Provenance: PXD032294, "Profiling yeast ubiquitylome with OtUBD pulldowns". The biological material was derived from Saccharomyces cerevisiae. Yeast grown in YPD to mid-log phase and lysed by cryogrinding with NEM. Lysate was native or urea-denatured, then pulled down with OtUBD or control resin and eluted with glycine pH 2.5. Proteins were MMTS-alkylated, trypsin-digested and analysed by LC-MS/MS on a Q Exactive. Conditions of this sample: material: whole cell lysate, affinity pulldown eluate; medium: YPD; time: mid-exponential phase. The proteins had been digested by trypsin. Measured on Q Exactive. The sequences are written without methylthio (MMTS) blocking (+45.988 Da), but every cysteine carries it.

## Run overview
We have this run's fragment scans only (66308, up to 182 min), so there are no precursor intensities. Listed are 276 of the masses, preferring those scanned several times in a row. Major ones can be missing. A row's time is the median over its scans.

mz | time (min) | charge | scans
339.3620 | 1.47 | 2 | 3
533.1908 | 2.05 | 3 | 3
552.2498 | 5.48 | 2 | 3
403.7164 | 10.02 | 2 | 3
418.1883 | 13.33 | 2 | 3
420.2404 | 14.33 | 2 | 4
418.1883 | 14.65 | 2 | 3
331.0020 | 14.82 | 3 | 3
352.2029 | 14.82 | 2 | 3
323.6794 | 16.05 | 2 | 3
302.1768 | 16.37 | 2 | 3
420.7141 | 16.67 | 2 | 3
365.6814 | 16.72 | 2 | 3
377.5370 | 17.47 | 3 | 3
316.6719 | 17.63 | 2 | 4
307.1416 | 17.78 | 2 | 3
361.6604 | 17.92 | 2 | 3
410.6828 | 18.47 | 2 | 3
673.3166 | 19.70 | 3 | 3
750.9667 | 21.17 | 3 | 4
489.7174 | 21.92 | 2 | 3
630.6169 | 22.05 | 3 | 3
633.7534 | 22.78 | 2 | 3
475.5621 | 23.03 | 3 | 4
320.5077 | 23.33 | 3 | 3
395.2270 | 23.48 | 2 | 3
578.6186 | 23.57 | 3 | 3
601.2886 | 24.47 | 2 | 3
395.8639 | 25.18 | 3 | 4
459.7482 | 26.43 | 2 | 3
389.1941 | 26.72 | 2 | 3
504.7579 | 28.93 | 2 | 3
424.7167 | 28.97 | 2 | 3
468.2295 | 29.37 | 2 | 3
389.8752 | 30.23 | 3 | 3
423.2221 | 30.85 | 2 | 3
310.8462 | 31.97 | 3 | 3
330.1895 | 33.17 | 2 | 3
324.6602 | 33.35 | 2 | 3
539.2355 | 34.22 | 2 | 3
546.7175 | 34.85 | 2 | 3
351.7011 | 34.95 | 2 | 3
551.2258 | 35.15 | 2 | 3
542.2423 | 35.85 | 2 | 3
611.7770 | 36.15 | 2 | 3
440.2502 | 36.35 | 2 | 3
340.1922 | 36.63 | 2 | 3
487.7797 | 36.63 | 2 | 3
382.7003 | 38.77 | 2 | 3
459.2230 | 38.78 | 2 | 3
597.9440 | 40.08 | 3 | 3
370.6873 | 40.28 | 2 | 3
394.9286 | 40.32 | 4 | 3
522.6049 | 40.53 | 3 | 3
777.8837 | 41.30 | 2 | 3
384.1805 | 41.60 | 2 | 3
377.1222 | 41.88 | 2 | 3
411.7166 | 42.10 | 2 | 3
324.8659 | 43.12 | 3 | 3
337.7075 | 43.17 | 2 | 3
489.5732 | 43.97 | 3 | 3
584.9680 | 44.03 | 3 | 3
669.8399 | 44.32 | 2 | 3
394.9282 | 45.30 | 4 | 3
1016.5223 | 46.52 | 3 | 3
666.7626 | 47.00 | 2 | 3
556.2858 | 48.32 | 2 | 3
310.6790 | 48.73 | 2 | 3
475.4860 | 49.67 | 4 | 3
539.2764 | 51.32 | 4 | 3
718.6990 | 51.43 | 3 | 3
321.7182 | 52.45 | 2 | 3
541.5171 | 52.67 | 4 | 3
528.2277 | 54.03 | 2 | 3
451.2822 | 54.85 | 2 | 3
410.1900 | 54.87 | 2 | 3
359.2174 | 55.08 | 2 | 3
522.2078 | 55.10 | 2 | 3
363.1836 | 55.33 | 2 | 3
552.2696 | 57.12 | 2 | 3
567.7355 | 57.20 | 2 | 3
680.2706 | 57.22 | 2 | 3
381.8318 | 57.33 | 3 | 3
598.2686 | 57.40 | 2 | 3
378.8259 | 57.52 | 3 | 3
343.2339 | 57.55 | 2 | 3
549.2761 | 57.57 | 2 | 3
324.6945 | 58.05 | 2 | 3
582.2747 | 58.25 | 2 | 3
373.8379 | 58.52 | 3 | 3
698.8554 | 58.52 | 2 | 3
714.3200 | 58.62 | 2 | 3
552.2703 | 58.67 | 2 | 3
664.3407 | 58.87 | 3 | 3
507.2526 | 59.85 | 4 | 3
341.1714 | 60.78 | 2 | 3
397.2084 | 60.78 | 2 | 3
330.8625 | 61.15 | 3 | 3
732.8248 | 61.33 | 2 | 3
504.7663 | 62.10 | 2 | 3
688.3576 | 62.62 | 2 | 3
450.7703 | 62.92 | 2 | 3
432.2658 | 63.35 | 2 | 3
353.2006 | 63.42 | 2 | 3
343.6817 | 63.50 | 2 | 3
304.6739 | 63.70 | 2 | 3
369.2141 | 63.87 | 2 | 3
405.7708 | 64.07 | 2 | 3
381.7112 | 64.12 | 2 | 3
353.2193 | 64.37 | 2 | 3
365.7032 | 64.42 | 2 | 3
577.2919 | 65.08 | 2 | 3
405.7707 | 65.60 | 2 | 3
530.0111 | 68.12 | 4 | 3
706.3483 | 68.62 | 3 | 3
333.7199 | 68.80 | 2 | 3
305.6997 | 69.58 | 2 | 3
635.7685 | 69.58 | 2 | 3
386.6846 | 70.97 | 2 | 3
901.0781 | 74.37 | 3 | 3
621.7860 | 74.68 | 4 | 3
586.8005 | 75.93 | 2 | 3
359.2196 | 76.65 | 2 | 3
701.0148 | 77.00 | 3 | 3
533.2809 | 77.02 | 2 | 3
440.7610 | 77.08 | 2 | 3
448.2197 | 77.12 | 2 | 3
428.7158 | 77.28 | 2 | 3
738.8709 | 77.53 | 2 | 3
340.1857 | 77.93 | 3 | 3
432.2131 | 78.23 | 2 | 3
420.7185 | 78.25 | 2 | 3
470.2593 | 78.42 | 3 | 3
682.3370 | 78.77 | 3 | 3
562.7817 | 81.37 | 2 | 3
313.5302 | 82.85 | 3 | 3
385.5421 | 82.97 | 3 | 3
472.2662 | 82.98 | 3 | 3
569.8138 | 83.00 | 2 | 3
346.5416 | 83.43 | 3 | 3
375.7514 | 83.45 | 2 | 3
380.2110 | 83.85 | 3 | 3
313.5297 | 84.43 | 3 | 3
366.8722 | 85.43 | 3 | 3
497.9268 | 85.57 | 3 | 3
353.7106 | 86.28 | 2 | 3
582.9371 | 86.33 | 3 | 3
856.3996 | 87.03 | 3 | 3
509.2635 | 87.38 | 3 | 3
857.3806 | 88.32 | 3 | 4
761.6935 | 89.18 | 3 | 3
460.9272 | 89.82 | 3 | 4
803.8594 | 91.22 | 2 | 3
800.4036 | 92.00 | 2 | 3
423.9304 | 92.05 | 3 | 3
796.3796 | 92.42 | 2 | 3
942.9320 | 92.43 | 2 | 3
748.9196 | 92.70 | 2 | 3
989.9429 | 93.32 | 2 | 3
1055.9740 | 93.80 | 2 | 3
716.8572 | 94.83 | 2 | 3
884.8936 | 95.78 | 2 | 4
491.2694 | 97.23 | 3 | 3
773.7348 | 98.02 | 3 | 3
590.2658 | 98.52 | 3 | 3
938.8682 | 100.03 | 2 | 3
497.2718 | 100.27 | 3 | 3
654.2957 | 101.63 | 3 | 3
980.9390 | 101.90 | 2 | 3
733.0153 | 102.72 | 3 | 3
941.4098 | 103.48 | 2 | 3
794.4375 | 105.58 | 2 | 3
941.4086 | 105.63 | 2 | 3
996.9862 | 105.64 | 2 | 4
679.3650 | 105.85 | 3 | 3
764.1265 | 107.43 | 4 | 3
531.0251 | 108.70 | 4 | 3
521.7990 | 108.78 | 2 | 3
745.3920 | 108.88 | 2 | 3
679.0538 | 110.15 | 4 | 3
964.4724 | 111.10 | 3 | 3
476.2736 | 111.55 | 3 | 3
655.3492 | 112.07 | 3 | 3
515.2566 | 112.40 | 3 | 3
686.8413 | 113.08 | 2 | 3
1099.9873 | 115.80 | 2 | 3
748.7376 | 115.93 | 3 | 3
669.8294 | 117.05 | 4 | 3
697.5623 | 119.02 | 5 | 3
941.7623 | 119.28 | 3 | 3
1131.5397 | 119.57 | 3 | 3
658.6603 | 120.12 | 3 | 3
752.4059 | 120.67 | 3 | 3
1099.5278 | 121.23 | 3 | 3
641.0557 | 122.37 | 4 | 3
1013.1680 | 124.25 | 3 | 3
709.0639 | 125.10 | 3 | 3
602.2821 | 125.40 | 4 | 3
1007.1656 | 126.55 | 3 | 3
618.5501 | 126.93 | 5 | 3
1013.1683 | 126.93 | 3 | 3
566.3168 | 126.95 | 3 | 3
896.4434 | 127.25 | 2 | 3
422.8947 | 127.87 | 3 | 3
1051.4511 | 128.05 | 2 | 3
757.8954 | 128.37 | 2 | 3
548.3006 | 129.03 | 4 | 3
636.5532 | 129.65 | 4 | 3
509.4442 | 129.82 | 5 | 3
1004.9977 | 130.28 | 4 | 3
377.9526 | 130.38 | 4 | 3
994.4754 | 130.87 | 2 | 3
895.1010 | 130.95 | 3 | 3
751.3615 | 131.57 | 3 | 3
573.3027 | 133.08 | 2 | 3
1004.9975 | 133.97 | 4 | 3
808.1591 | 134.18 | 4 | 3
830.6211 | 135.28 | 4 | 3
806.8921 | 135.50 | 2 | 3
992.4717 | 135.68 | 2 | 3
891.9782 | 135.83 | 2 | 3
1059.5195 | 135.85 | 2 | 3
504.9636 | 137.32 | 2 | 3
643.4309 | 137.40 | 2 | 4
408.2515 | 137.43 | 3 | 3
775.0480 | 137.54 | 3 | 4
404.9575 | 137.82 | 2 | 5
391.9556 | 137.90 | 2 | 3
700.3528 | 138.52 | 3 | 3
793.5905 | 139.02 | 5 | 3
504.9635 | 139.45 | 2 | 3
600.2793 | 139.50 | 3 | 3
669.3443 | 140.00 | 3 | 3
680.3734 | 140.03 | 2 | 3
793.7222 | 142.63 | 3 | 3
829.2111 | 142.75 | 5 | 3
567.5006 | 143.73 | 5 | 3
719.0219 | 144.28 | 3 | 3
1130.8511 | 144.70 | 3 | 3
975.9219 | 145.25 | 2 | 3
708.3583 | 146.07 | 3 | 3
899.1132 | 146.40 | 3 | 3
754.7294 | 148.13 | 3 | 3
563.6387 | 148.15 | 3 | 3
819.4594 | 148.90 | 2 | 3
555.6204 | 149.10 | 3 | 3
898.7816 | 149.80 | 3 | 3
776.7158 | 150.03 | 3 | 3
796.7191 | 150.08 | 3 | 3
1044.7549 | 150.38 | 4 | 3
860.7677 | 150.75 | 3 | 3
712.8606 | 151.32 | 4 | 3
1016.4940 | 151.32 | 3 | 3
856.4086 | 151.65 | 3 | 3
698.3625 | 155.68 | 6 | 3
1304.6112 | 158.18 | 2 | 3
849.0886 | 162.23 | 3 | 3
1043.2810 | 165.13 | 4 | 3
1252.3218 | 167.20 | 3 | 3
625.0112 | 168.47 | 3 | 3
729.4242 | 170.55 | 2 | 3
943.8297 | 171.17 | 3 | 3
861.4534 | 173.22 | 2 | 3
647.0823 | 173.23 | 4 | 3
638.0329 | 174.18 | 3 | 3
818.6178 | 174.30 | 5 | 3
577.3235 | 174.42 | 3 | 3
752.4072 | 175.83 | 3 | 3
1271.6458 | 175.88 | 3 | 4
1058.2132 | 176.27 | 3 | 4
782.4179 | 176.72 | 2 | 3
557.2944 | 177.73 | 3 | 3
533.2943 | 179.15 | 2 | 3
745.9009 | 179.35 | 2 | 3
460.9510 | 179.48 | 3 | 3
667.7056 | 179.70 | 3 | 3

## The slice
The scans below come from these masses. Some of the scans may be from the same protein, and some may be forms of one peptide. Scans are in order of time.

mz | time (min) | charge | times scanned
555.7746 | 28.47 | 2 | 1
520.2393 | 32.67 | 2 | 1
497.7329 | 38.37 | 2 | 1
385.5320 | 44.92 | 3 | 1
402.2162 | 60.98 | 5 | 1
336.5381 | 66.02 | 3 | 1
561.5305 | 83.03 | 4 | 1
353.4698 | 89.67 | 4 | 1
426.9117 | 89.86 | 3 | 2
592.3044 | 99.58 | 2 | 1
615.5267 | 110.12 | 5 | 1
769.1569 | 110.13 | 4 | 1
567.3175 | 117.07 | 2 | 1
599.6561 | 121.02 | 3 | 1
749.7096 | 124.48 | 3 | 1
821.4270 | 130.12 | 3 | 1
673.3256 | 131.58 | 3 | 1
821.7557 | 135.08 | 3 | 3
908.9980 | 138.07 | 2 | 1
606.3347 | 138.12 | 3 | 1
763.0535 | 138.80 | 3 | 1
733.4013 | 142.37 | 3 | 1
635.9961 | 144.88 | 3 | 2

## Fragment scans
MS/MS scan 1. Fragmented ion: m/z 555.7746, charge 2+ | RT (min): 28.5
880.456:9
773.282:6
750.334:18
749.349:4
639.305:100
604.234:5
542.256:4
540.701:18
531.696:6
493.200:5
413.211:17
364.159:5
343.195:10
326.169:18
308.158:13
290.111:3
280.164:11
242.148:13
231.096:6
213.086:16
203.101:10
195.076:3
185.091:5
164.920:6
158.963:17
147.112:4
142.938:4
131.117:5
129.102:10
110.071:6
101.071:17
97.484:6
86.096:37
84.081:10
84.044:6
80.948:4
Plausible peptides:
1) ETLQPEHEK, 0.99
Protein: Antiviral helicase SKI2 (SKI2, P35207)
Annotated peaks:
y1	147.112
y3	413.211
y4	542.256
y5	639.305
y7	880.456
b2	231.096
y1-H2O	129.102
y6-H2O	749.349
y6-NH3	750.334
b2-H2O	213.086
b3-H2O	326.169
a2	203.101
internal LQ	242.148
internal TLQ	343.195
internal PEH	364.159
internal PEHE	493.200
imm. E-H2O	84.044
imm. K-NH3	84.081
imm. L/I	86.096
imm. Q	101.071
imm. H	110.071

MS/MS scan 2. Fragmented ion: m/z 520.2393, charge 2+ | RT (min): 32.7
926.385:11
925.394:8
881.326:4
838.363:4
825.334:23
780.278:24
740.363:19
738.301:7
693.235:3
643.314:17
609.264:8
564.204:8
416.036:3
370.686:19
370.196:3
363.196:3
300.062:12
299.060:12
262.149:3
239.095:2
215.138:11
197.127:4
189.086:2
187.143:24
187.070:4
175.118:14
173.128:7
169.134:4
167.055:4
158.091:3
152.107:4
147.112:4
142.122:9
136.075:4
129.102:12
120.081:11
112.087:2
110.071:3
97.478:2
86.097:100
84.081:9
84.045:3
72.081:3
Plausible peptides: no reliable match

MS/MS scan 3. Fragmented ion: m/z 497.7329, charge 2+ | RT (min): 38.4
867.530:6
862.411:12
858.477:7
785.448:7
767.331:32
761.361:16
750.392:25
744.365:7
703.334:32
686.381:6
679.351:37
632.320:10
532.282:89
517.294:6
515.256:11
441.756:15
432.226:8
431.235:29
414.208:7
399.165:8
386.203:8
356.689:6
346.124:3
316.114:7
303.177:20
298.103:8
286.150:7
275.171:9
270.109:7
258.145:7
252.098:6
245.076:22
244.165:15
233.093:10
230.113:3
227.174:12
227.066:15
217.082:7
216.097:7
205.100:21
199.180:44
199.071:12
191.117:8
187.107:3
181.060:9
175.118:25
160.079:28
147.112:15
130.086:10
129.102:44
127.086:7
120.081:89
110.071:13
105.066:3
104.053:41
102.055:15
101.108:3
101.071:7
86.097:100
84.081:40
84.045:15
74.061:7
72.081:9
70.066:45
Plausible peptides:
1) EDAFTQQR, 0.99
Protein: Phospholipid-transporting ATPase accessory subunit LEM3 (LEM3, P42838)
Annotated peaks:
y1	175.118
y2	303.177
y3	431.235
y4	532.282
y5	679.351
y6	750.392
b2	245.076
b3	316.114
y2-NH3	286.150
y3-NH3	414.208
y4-NH3	515.256
b2-H2O	227.066
b3-H2O	298.103
a1	102.055
a2	217.082
imm. T	74.061
imm. E-H2O	84.045
imm. Q	101.071
imm. F	120.081

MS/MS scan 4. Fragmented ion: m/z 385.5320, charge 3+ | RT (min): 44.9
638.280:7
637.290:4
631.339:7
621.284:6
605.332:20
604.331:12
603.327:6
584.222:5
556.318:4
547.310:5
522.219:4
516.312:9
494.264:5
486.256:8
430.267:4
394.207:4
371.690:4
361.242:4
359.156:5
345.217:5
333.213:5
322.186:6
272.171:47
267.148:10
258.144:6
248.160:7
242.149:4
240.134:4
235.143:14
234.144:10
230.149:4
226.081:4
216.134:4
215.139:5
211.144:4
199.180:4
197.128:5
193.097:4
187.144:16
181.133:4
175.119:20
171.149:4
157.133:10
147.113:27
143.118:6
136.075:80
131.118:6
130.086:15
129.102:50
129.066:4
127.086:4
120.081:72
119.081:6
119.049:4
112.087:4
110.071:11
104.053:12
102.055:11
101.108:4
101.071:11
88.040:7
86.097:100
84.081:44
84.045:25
Plausible peptides:
1) FFTQDGPSKK, 0.90
Protein: Antiviral helicase SKI2 (SKI2, P35207)
Annotated peaks:
y1	147.113
y4 2+	230.149
y5	516.312
y6	631.339
y1-H2O	129.102
y1-NH3	130.086
y3-NH3	345.217
y7-NH3 2+	371.690
a2	267.148
imm. Q-NH3	84.045
imm. K-NH3	84.081
imm. D	88.040
imm. Q	101.071
imm. K	101.108
imm. F	120.081

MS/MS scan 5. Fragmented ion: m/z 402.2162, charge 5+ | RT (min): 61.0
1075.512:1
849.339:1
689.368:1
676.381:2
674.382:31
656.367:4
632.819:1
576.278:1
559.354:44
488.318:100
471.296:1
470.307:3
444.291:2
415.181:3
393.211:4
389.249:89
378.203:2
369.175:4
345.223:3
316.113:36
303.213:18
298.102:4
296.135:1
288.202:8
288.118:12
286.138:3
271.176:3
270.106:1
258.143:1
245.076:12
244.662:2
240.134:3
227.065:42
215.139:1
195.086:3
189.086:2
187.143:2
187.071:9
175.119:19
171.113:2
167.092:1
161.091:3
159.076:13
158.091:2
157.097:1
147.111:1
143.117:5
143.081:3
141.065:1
Plausible peptides: unknown

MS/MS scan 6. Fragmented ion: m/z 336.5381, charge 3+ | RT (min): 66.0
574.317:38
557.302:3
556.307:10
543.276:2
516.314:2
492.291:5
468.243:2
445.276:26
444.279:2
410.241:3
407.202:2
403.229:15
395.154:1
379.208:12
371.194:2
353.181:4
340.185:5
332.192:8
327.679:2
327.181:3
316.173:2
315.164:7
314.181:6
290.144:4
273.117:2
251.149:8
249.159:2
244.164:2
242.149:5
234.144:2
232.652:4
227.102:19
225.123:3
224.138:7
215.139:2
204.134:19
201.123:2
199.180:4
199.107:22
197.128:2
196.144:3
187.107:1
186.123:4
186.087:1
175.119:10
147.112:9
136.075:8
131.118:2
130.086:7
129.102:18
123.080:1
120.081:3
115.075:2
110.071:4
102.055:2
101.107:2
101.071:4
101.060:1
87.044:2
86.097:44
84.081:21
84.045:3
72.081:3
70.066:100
Plausible peptides:
1) IHQILLDR, 0.99
Protein: Antiviral helicase SKI2 (SKI2, P35207)
Annotated peaks:
y1	175.119
y2	290.144
y3	403.229
y4	516.314
b2	251.149
b3	379.208
b4	492.291
y2-NH3	273.117
imm. Q-NH3	84.045
imm. L/I	86.097
imm. Q	101.071
imm. H	110.071

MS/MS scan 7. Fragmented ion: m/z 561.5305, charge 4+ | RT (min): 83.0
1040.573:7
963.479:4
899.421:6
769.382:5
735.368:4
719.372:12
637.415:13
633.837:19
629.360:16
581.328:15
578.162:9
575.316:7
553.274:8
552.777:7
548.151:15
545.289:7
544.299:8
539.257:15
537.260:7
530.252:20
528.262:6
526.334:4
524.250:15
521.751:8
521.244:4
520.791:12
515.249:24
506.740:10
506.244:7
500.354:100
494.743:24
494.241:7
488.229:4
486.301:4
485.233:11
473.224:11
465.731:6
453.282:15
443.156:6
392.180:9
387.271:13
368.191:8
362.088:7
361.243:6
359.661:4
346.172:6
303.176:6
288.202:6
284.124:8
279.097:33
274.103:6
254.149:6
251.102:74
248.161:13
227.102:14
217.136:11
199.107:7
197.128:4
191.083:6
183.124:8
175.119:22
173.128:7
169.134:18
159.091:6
Plausible peptides: not identified

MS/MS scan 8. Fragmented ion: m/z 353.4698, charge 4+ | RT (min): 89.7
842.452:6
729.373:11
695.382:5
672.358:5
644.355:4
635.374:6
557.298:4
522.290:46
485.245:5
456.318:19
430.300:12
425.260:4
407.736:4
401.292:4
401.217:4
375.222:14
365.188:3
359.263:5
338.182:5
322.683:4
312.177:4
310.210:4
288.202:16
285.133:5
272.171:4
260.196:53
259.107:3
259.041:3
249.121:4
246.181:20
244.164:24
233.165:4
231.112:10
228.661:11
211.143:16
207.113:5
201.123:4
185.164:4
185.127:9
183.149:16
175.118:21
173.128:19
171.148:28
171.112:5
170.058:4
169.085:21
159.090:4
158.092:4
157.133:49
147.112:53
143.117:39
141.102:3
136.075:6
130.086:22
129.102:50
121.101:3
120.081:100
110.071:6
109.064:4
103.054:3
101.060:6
Plausible peptides:
1) GIAVHHGGLLPIVK, 0.99
Protein: Antiviral helicase SKI2 (SKI2, P35207)
Annotated peaks:
y1	147.112
y2	246.181
y3	359.263
y4	456.318
y4 2+	228.661
b2	171.112
b7	672.358
b8	729.373
b8 2+	365.188
b9	842.452
y1-H2O	129.102
y1-NH3	130.086
a2	143.117
a7	644.355
internal PIV	310.210
imm. H	110.071

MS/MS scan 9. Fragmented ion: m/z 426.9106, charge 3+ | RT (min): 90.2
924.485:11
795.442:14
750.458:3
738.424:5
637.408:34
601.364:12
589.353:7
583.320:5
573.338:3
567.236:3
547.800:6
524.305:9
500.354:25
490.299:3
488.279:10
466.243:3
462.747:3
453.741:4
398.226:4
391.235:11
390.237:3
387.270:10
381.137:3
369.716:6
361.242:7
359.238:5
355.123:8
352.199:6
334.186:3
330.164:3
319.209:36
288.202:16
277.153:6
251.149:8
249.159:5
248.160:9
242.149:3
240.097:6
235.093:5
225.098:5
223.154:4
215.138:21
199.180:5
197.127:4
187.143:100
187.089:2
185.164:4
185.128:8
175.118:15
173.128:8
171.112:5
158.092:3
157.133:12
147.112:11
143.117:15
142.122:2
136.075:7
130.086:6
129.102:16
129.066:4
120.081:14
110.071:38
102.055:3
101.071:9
Plausible peptides:
1) IAGIEGHLAEIR, 0.99
Protein: Mediator of RNA polymerase II transcription subunit 20 (SRB2, P34162)
Annotated peaks:
y1	175.118
y2	288.202
y4	488.279
y5	601.364
y6	738.424
y6 2+	369.716
y7	795.442
y7 2+	398.226
y8	924.485
y8 2+	462.747
y10 2+	547.800
y11 2+	583.320
b2	185.128
b3	242.149
y1-NH3	158.092
y8-H2O 2+	453.741
a2	157.133
imm. E	102.055
imm. H	110.071

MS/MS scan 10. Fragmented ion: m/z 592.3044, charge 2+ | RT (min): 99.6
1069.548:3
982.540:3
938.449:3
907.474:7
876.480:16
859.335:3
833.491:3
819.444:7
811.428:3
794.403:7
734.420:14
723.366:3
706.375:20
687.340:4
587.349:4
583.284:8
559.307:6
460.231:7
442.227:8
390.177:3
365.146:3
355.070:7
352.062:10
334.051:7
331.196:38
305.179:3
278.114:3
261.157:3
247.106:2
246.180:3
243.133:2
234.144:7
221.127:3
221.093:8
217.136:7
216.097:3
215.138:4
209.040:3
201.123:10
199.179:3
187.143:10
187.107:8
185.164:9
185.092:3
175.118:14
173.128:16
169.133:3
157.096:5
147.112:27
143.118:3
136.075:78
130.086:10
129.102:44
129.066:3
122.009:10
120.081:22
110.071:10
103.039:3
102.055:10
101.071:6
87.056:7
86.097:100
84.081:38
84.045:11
Plausible peptides:
1) SGYGLFVEPSK, 0.99
Protein: Cytochrome c lysine N-methyltransferase 1 (CTM1, P38818)
Annotated peaks:
y1	147.112
y2	234.144
y3	331.196
y5	559.307
y6	706.375
y8	876.480
b4	365.146
y1-H2O	129.102
y1-NH3	130.086
y4-H2O	442.227
internal PS-CO	157.096
internal PS	185.092
internal GY	221.093
internal LF	261.157
internal GYG	278.114
imm. E-H2O	84.045
imm. K-NH3	84.081
imm. L/I	86.097
imm. E	102.055
imm. F	120.081
imm. Y	136.075

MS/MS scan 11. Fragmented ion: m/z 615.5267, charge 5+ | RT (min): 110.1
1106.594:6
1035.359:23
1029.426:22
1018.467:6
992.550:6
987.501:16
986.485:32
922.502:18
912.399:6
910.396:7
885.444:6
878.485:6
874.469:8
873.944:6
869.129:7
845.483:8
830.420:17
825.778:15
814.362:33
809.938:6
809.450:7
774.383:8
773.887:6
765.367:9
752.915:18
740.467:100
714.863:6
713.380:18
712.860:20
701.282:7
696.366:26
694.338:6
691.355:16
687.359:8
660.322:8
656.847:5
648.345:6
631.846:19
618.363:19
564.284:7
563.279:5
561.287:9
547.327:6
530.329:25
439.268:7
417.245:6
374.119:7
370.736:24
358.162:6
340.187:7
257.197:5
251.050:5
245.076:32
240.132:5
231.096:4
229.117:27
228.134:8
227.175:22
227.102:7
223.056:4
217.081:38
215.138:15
Plausible peptides:
1) ILDEETDSAKKPEIIEGVNDHPILIER, 0.99
Protein: SIT4-associating protein SAP190 (SAP190, P36123)
Annotated peaks:
y3	417.245
y4	530.329
y6	740.467
y6 2+	370.736
y7 2+	439.268
y8	992.550
y9	1106.594
y11 2+	631.846
y12 2+	696.366
y13 2+	752.915
y14 2+	809.450
y16 2+	922.502
b2	227.175
y12-H2O 2+	687.359
internal PEI	340.187
internal LDE	358.162
internal DEE	374.119

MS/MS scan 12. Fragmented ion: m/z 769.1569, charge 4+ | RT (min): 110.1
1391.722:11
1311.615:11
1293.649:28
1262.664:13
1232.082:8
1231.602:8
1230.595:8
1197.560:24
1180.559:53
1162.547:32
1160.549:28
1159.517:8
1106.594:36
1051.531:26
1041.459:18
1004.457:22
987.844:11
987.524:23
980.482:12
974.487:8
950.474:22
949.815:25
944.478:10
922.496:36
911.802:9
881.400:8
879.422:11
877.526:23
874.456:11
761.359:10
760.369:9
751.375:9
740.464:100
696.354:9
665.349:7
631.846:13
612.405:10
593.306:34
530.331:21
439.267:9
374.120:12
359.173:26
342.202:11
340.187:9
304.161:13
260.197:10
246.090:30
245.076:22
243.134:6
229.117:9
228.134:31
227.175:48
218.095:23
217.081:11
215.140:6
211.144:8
The same neutral mass as scan 11, at another charge and at about the same time. Recurring here: that scan's b2, y4, y6, y7 2+, y9, y11 2+ and y16 2+.
Plausible peptides:
1) ILDEETDSAKKPEIIEGVNDHPILIER, 0.90
Protein: SIT4-associating protein SAP190 (SAP190, P36123)
Annotated peaks:
y2	304.161
y4	530.331
y6	740.464
y7	877.526
y7 2+	439.267
y9	1106.594
y11 2+	631.846
y12	1391.722
y16 2+	922.496
y25 3+	949.815
b2	227.175
b3	342.202
internal PEI	340.187
internal DEE	374.120

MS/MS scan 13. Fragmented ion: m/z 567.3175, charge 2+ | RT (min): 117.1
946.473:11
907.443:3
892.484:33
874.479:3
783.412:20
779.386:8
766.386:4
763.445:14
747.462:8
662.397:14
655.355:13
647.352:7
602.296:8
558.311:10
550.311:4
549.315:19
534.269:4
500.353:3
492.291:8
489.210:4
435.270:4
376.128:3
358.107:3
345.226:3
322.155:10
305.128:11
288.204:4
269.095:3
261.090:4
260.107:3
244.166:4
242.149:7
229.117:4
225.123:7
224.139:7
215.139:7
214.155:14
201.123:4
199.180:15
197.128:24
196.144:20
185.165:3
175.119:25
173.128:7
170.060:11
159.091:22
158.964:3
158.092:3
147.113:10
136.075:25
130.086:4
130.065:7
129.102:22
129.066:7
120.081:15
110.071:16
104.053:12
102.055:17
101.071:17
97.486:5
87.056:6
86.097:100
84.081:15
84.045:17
Plausible peptides:
1) QIETINFLR, 0.99
Protein: Nucleoporin NUP84 (NUP84, P52891)
Annotated peaks:
y1	175.119
y2	288.204
y3	435.270
y4	549.315
y5	662.397
y6	763.445
y7	892.484
b2	242.149
y1-NH3	158.092
y7-H2O	874.479
b2-H2O	224.139
b2-NH3	225.123
a1	101.071
a2	214.155
parent-H2O 2+	558.311
internal TI-H2O	197.128
internal TI	215.139
imm. E-H2O	84.045
imm. L/I	86.097
imm. N	87.056
imm. E	102.055
imm. F	120.081

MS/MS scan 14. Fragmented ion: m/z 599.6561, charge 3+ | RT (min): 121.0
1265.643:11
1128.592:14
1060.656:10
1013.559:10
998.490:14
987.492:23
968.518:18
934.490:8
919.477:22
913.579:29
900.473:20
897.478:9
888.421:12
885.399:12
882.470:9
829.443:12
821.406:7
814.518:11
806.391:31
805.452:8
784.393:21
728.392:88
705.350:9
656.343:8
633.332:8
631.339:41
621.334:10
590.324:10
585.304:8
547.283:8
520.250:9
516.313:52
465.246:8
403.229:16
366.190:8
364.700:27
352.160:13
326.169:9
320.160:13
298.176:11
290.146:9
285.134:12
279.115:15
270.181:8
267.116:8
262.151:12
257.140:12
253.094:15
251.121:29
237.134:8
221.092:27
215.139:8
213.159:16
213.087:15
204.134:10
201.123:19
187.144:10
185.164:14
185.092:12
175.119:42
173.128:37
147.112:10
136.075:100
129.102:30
Plausible peptides:
1) YGVIVHDIATPN(+0.98)LIDR, 0.99
Protein: Mannose-1-phosphate guanyltransferase (PSA1, P41940)
Annotated peaks:
y1	175.119
y2	290.146
y3	403.229
y4	516.313
y5	631.339
y6	728.392
y6 2+	364.700
y7	829.443
y8	900.473
y9	1013.559
y10	1128.592
y11	1265.643
y11 2+	633.332
b2	221.092
b3	320.160
b7	784.393
b8	897.478
b9	968.518
y8-H2O	882.470
internal PN(+0.98)-CO	185.092
internal VI-CO	185.164
internal PN(+0.98)	213.087
internal VI	213.159
internal VH	237.134
internal HD	253.094
internal GVI	270.181
internal PN(+0.98)L	326.169
internal VHD	352.160
internal IVHD	465.246
imm. Y	136.075

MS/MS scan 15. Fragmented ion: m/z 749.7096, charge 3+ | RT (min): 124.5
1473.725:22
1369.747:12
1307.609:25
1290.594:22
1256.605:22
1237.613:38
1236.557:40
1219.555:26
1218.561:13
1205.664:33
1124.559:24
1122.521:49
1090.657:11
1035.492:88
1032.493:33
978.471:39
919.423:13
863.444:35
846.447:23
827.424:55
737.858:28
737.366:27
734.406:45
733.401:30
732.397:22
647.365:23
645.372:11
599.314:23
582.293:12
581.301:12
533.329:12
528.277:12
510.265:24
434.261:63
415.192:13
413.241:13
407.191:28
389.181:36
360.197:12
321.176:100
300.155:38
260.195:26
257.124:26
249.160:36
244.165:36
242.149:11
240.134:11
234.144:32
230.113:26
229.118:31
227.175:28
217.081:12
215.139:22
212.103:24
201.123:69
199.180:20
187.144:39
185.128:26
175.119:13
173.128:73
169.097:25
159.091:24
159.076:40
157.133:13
Plausible peptides:
1) SAAGQLALDLANSGDESNVISSK, 0.99
Protein: Nucleoporin NUP84 (NUP84, P52891)
Annotated peaks:
y2	234.144
y3	321.176
y4	434.261
y5	533.329
y6	647.365
y7	734.406
y8	863.444
y9	978.471
y10	1035.492
y11	1122.521
y12	1236.557
y13	1307.609
b2	159.076
b3	230.113
b5	415.192
b6	528.277
b7	599.314
b9	827.424
y12-H2O	1218.561
b3-H2O	212.103
b6-H2O	510.265
b7-H2O	581.301
b7-NH3	582.293
internal LA-CO	157.133
internal IS-CO	173.128
internal LA	185.128
internal IS	201.123
internal ES	217.081
internal LD	229.118
internal QL	242.149
internal AGQ	257.124
internal ALD	300.155
internal LALD	413.241

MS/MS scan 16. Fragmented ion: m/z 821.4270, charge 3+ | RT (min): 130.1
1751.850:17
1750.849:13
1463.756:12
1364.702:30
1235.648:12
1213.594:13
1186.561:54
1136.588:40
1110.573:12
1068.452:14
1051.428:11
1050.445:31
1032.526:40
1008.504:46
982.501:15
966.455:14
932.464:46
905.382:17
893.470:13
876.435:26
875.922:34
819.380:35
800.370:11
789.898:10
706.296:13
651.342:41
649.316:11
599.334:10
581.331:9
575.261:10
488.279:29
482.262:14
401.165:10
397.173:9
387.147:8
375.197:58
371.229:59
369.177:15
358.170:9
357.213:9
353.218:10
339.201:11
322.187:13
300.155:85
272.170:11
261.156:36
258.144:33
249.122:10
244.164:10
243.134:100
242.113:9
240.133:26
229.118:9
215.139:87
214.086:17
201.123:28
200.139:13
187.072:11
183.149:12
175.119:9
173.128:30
Plausible peptides:
1) LEGVTVLGDDVEVKDEIYINGGK, 0.99
Protein: Mannose-1-phosphate guanyltransferase (PSA1, P41940)
Annotated peaks:
y3	261.156
y4	375.197
y5	488.279
y6	651.342
y8	893.470
y9	1008.504
y10	1136.588
y11	1235.648
y12	1364.702
y13	1463.756
y14 2+	789.898
y16	1750.849
y16 2+	875.922
y17 2+	932.464
y19 2+	1032.526
y21 2+	1110.573
b2	243.134
b3	300.155
b6	599.334
y4-NH3	358.170
y8-NH3	876.435
b5-H2O	482.262
b6-H2O	581.331
a2	215.139
internal VT-CO	173.128
internal EG	187.072
internal VT	201.123
internal VE	229.118
internal GVT-H2O	240.133
internal GVT	258.144
internal EVK-H2O	339.201
internal EVK	357.213
internal TVLG	371.229
internal GDDV	387.147
internal LGDD	401.165
y16 13C	1751.850

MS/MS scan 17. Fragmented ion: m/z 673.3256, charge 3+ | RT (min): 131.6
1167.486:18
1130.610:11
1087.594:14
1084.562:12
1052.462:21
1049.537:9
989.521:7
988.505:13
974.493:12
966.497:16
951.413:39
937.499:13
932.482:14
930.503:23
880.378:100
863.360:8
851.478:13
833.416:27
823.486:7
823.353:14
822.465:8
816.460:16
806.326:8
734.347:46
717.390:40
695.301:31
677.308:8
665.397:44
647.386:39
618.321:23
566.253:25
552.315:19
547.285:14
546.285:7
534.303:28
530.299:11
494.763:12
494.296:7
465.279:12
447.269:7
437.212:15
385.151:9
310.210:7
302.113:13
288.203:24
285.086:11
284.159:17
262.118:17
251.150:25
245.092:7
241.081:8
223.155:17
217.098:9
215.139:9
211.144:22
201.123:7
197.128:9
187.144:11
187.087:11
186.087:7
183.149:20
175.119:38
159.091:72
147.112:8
Plausible peptides:
1) HITLSLWDTAGQEEFDR, 0.99
Protein: GTP-binding protein RHO3 (RHO3, Q00245)
Annotated peaks:
y1	175.119
y3	437.212
y4	566.253
y5	695.301
y6	823.353
y7	880.378
y8	951.413
y9	1052.462
y10	1167.486
b2	251.150
b4	465.279
b5	552.315
b6	665.397
b7	851.478
b8	966.497
y6-NH3	806.326
y7-NH3	863.360
b4-H2O	447.269
b5-H2O	534.303
b6-H2O	647.386
b9-H2O	1049.537
a2	223.155
internal GQ	186.087
internal IT-CO	187.144
internal IT-H2O	197.128
internal LS	201.123
internal IT	215.139
internal WD	302.113
imm. W	159.091

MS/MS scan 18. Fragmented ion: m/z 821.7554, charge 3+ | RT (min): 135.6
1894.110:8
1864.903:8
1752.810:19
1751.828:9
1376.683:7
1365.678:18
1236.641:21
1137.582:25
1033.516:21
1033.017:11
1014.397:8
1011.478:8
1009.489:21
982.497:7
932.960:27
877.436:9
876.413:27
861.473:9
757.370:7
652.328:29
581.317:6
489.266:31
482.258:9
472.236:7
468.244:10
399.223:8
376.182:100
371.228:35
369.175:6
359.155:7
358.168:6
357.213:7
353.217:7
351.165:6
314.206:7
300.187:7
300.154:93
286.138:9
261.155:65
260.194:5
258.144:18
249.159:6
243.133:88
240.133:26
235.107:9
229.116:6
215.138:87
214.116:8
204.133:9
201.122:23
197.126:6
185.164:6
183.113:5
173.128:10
Relative to scan 16, this peptide measures about 0.99 Da heavier. Recurring here: scan 16's b2, b3 and y3. Moved by the same mass: that scan's y4 to 376.182, y5 to 489.266, y6 to 652.328, y9 to 1009.489, y10 to 1137.582.
Plausible peptides:
1) LEGVTVLGDDVEVKDEIYIN(+0.98)GGK, 0.99
Protein: Mannose-1-phosphate guanyltransferase (PSA1, P41940)
Annotated peaks:
y2	204.133
y3	261.155
y4	376.182
y5	489.266
y6	652.328
y9	1009.489
y10	1137.582
y11	1236.641
y12	1365.678
y16	1751.828
y16 2+	876.413
y17	1864.903
y17 2+	932.960
y18 2+	982.497
y19 2+	1033.017
b2	243.133
b3	300.154
b4	399.223
y4-H2O	358.168
y4-NH3	359.155
y5-NH3	472.236
b5-H2O	482.258
a2	215.138
a4	371.228
internal VT-CO	173.128
internal VT-H2O	183.113
internal VT	201.122
internal VE	229.116
internal GVT-H2O	240.133
internal GVT	258.144
internal EGV	286.138
internal TVL	314.206
internal EVK	357.213
y19 2+ 13C	1033.516

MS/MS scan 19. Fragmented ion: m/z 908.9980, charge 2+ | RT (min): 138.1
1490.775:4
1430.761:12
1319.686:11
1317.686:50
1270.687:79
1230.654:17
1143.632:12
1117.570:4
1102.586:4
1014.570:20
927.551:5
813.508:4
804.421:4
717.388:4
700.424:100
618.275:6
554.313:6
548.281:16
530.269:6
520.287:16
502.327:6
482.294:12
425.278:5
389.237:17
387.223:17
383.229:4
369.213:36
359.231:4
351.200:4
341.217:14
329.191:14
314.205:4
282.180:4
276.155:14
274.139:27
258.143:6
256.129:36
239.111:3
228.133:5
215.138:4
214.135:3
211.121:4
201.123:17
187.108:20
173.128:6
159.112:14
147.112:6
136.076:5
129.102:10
Plausible peptides:
1) SVSLLSSESNIPTLIEK, 0.99
Protein: Nucleoporin NUP84 (NUP84, P52891)
Annotated peaks:
y1	147.112
y2	276.155
y3	389.237
y4	502.327
y6	700.424
y7	813.508
y8	927.551
y9	1014.570
y10	1143.632
y11	1230.654
y12	1317.686
y13	1430.761
b2	187.108
b3	274.139
b4	387.223
b11	1117.570
y1-H2O	129.102
y2-H2O	258.143
b3-H2O	256.129
b4-H2O	369.213
b5-H2O	482.294
a2	159.112
a4	359.231
internal SL-CO	173.128
internal SL	201.123
internal TL	215.138
internal NI	228.133
internal SLL	314.205
internal PTLIE	554.313

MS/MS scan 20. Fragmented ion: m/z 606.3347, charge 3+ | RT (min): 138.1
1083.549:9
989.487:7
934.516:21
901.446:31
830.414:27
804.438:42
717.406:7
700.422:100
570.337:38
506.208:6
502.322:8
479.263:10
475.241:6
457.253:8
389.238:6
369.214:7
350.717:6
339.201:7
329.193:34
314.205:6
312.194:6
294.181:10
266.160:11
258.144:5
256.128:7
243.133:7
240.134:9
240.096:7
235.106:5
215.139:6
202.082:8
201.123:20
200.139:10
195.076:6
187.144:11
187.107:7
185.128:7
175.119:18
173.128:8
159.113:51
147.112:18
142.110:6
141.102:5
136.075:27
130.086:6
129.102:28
The same neutral mass as scan 19, in a different charge state and at about the same time. Recurring here: that scan's b2, y1, y3, y4 and y6.
Plausible peptides:
1) SVSLLSSESNIPTLIEK, 0.90
Protein: Nucleoporin NUP84 (NUP84, P52891)
Annotated peaks:
y1	147.112
y3	389.238
y4	502.322
y6	700.422
y6 2+	350.717
b2	187.107
y1-H2O	129.102
y1-NH3	130.086
y2-H2O	258.144
b3-H2O	256.128
b4-H2O	369.214
a2	159.113
internal IPT-H2O	294.181
internal IPT	312.194
internal SLL	314.205

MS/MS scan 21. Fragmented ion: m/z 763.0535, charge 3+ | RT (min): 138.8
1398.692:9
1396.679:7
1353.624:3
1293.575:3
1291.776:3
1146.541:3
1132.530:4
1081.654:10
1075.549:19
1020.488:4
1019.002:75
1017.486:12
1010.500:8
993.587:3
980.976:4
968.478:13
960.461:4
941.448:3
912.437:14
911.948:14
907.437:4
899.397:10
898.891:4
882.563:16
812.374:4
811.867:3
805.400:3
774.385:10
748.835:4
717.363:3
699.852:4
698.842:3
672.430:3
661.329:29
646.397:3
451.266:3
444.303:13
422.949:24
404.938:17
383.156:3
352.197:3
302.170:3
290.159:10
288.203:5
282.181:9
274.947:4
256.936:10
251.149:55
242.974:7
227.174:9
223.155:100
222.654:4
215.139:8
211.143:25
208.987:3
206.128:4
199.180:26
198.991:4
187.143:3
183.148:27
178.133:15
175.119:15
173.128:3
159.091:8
Plausible peptides:
1) HITLSLWDTAGQEEFDRLR, 0.99
Protein: GTP-binding protein RHO3 (RHO3, Q00245)
Annotated peaks:
y1	175.119
y2	288.203
y3	444.303
y3 2+	222.654
y11 2+	661.329
y15 2+	911.948
y16 2+	968.478
y17 2+	1019.002
y18 2+	1075.549
y18 3+	717.363
b2	251.149
b3	352.197
y9-NH3	1132.530
y17-NH3 2+	1010.500
a2	223.155
internal IT-CO	187.143
internal IT	215.139
internal TLS	302.170
imm. W	159.091

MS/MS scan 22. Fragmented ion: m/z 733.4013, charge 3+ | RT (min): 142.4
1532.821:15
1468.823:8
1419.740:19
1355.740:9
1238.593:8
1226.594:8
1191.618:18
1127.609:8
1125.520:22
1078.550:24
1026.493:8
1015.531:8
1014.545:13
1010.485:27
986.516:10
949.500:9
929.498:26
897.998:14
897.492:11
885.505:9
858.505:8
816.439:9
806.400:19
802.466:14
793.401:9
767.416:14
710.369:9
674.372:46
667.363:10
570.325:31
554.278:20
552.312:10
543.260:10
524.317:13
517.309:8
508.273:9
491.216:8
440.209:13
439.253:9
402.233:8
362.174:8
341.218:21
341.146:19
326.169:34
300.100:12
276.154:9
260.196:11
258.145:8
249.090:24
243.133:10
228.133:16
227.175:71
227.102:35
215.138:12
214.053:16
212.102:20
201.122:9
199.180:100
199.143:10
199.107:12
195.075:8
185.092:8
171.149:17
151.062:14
Plausible peptides:
1) ILNPEVIDLIEM(+15.99)KPTSIEK, 0.99
Protein: Mannose-1-phosphate guanyltransferase (PSA1, P41940)
Annotated peaks:
y2	276.154
y6	674.372
y7	802.466
y8	949.500
y9	1078.550
y10	1191.618
y12	1419.740
y12 2+	710.369
y13	1532.821
y14 2+	816.439
y16 2+	929.498
y17 2+	986.516
b2	227.175
b3	341.218
y2-H2O	258.145
y8-CH4SO	885.505
y9-CH4SO	1014.545
y12-CH4SO	1355.740
y13-CH4SO	1468.823
y16-CH4SO 2+	897.492
a2	199.180
internal PEV	326.169
internal NPE	341.146
internal PEVI	439.253
internal PEVID	554.278
internal PEVIDL	667.363
y16-CH4SO 2+ 13C	897.998

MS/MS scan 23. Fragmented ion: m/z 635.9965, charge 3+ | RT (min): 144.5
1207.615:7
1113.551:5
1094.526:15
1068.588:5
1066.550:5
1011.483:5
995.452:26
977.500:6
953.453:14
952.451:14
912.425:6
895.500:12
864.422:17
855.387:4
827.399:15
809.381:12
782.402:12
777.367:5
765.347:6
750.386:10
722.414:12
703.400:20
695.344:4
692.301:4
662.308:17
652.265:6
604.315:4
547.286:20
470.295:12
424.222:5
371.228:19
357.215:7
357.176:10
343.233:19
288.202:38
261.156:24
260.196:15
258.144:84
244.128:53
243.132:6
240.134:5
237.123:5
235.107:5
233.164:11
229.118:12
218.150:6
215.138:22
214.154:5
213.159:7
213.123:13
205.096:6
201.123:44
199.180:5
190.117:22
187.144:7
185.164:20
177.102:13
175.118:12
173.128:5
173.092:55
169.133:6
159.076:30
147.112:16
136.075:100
Plausible peptides:
1) FLTHVDNPSLM(+15.99)DFLLK, 0.90
Protein: SIT4-associating protein SAP190 (SAP190, P36123)
Annotated peaks:
y1	147.112
y2	260.196
y3 2+	187.144
y6	782.402
y7	895.500
b2	261.156
b7	827.399
b9	1011.483
b6-H2O	695.344
b7-H2O	809.381
a2	233.164

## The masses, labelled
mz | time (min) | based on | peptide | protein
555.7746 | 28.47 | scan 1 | ETLQPEHEK | SKI2
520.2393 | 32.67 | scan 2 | unassigned | -
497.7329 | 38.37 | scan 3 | EDAFTQQR | LEM3
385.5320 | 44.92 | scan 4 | FFTQDGPSKK | SKI2
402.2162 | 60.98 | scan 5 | unassigned | -
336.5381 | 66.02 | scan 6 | IHQILLDR | SKI2
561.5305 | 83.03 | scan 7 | unassigned | -
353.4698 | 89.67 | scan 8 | GIAVHHGGLLPIVK | SKI2
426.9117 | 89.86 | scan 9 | IAGIEGHLAEIR | SRB2
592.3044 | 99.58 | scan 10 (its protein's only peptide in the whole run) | SGYGLFVEPSK | CTM1 (rests on one peptide)
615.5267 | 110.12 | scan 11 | ILDEETDSAKKPEIIEGVNDHPILIER | SAP190
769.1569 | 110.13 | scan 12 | ILDEETDSAKKPEIIEGVNDHPILIER | SAP190
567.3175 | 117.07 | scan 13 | QIETINFLR | NUP84
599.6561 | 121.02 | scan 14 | YGVIVHDIATPN(+0.98)LIDR | PSA1
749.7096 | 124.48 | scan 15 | SAAGQLALDLANSGDESNVISSK | NUP84
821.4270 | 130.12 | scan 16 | LEGVTVLGDDVEVKDEIYINGGK | PSA1
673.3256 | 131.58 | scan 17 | HITLSLWDTAGQEEFDR | RHO3
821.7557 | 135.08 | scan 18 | LEGVTVLGDDVEVKDEIYIN(+0.98)GGK | PSA1
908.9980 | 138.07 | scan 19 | SVSLLSSESNIPTLIEK | NUP84
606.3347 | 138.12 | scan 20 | SVSLLSSESNIPTLIEK | NUP84
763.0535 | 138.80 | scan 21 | HITLSLWDTAGQEEFDRLR | RHO3
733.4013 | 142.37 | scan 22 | ILNPEVIDLIEM(+15.99)KPTSIEK | PSA1
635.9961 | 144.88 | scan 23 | FLTHVDNPSLM(+15.99)DFLLK | SAP190

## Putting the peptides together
- Scans 1, 4, 6 and 8: 4 peptides of Antiviral helicase SKI2 (SKI2, P35207). These scans cover residues 603-612, 691-704, 836-844 and 1032-1039 of its 1287 residues.
- Scans 11, 12 and 23: 2 peptides of SIT4-associating protein SAP190 (SAP190, P36123). These scans cover residues 136-162 and 291-306 of its 1033 residues.
- Scans 13, 15, 19 and 20: 3 peptides of Nucleoporin NUP84 (NUP84, P52891). These scans cover residues 44-66, 461-469 and 603-619 of its 726 residues.
- Scans 14, 16, 18 and 22: 3 peptides of Mannose-1-phosphate guanyltransferase (PSA1, P41940). These scans cover residues 144-159, 178-196 and 321-343 of its 361 residues.
- Scans 17 and 21: 2 peptides of GTP-binding protein RHO3 (RHO3, Q00245). These scans cover residues 63-81 of its 231 residues.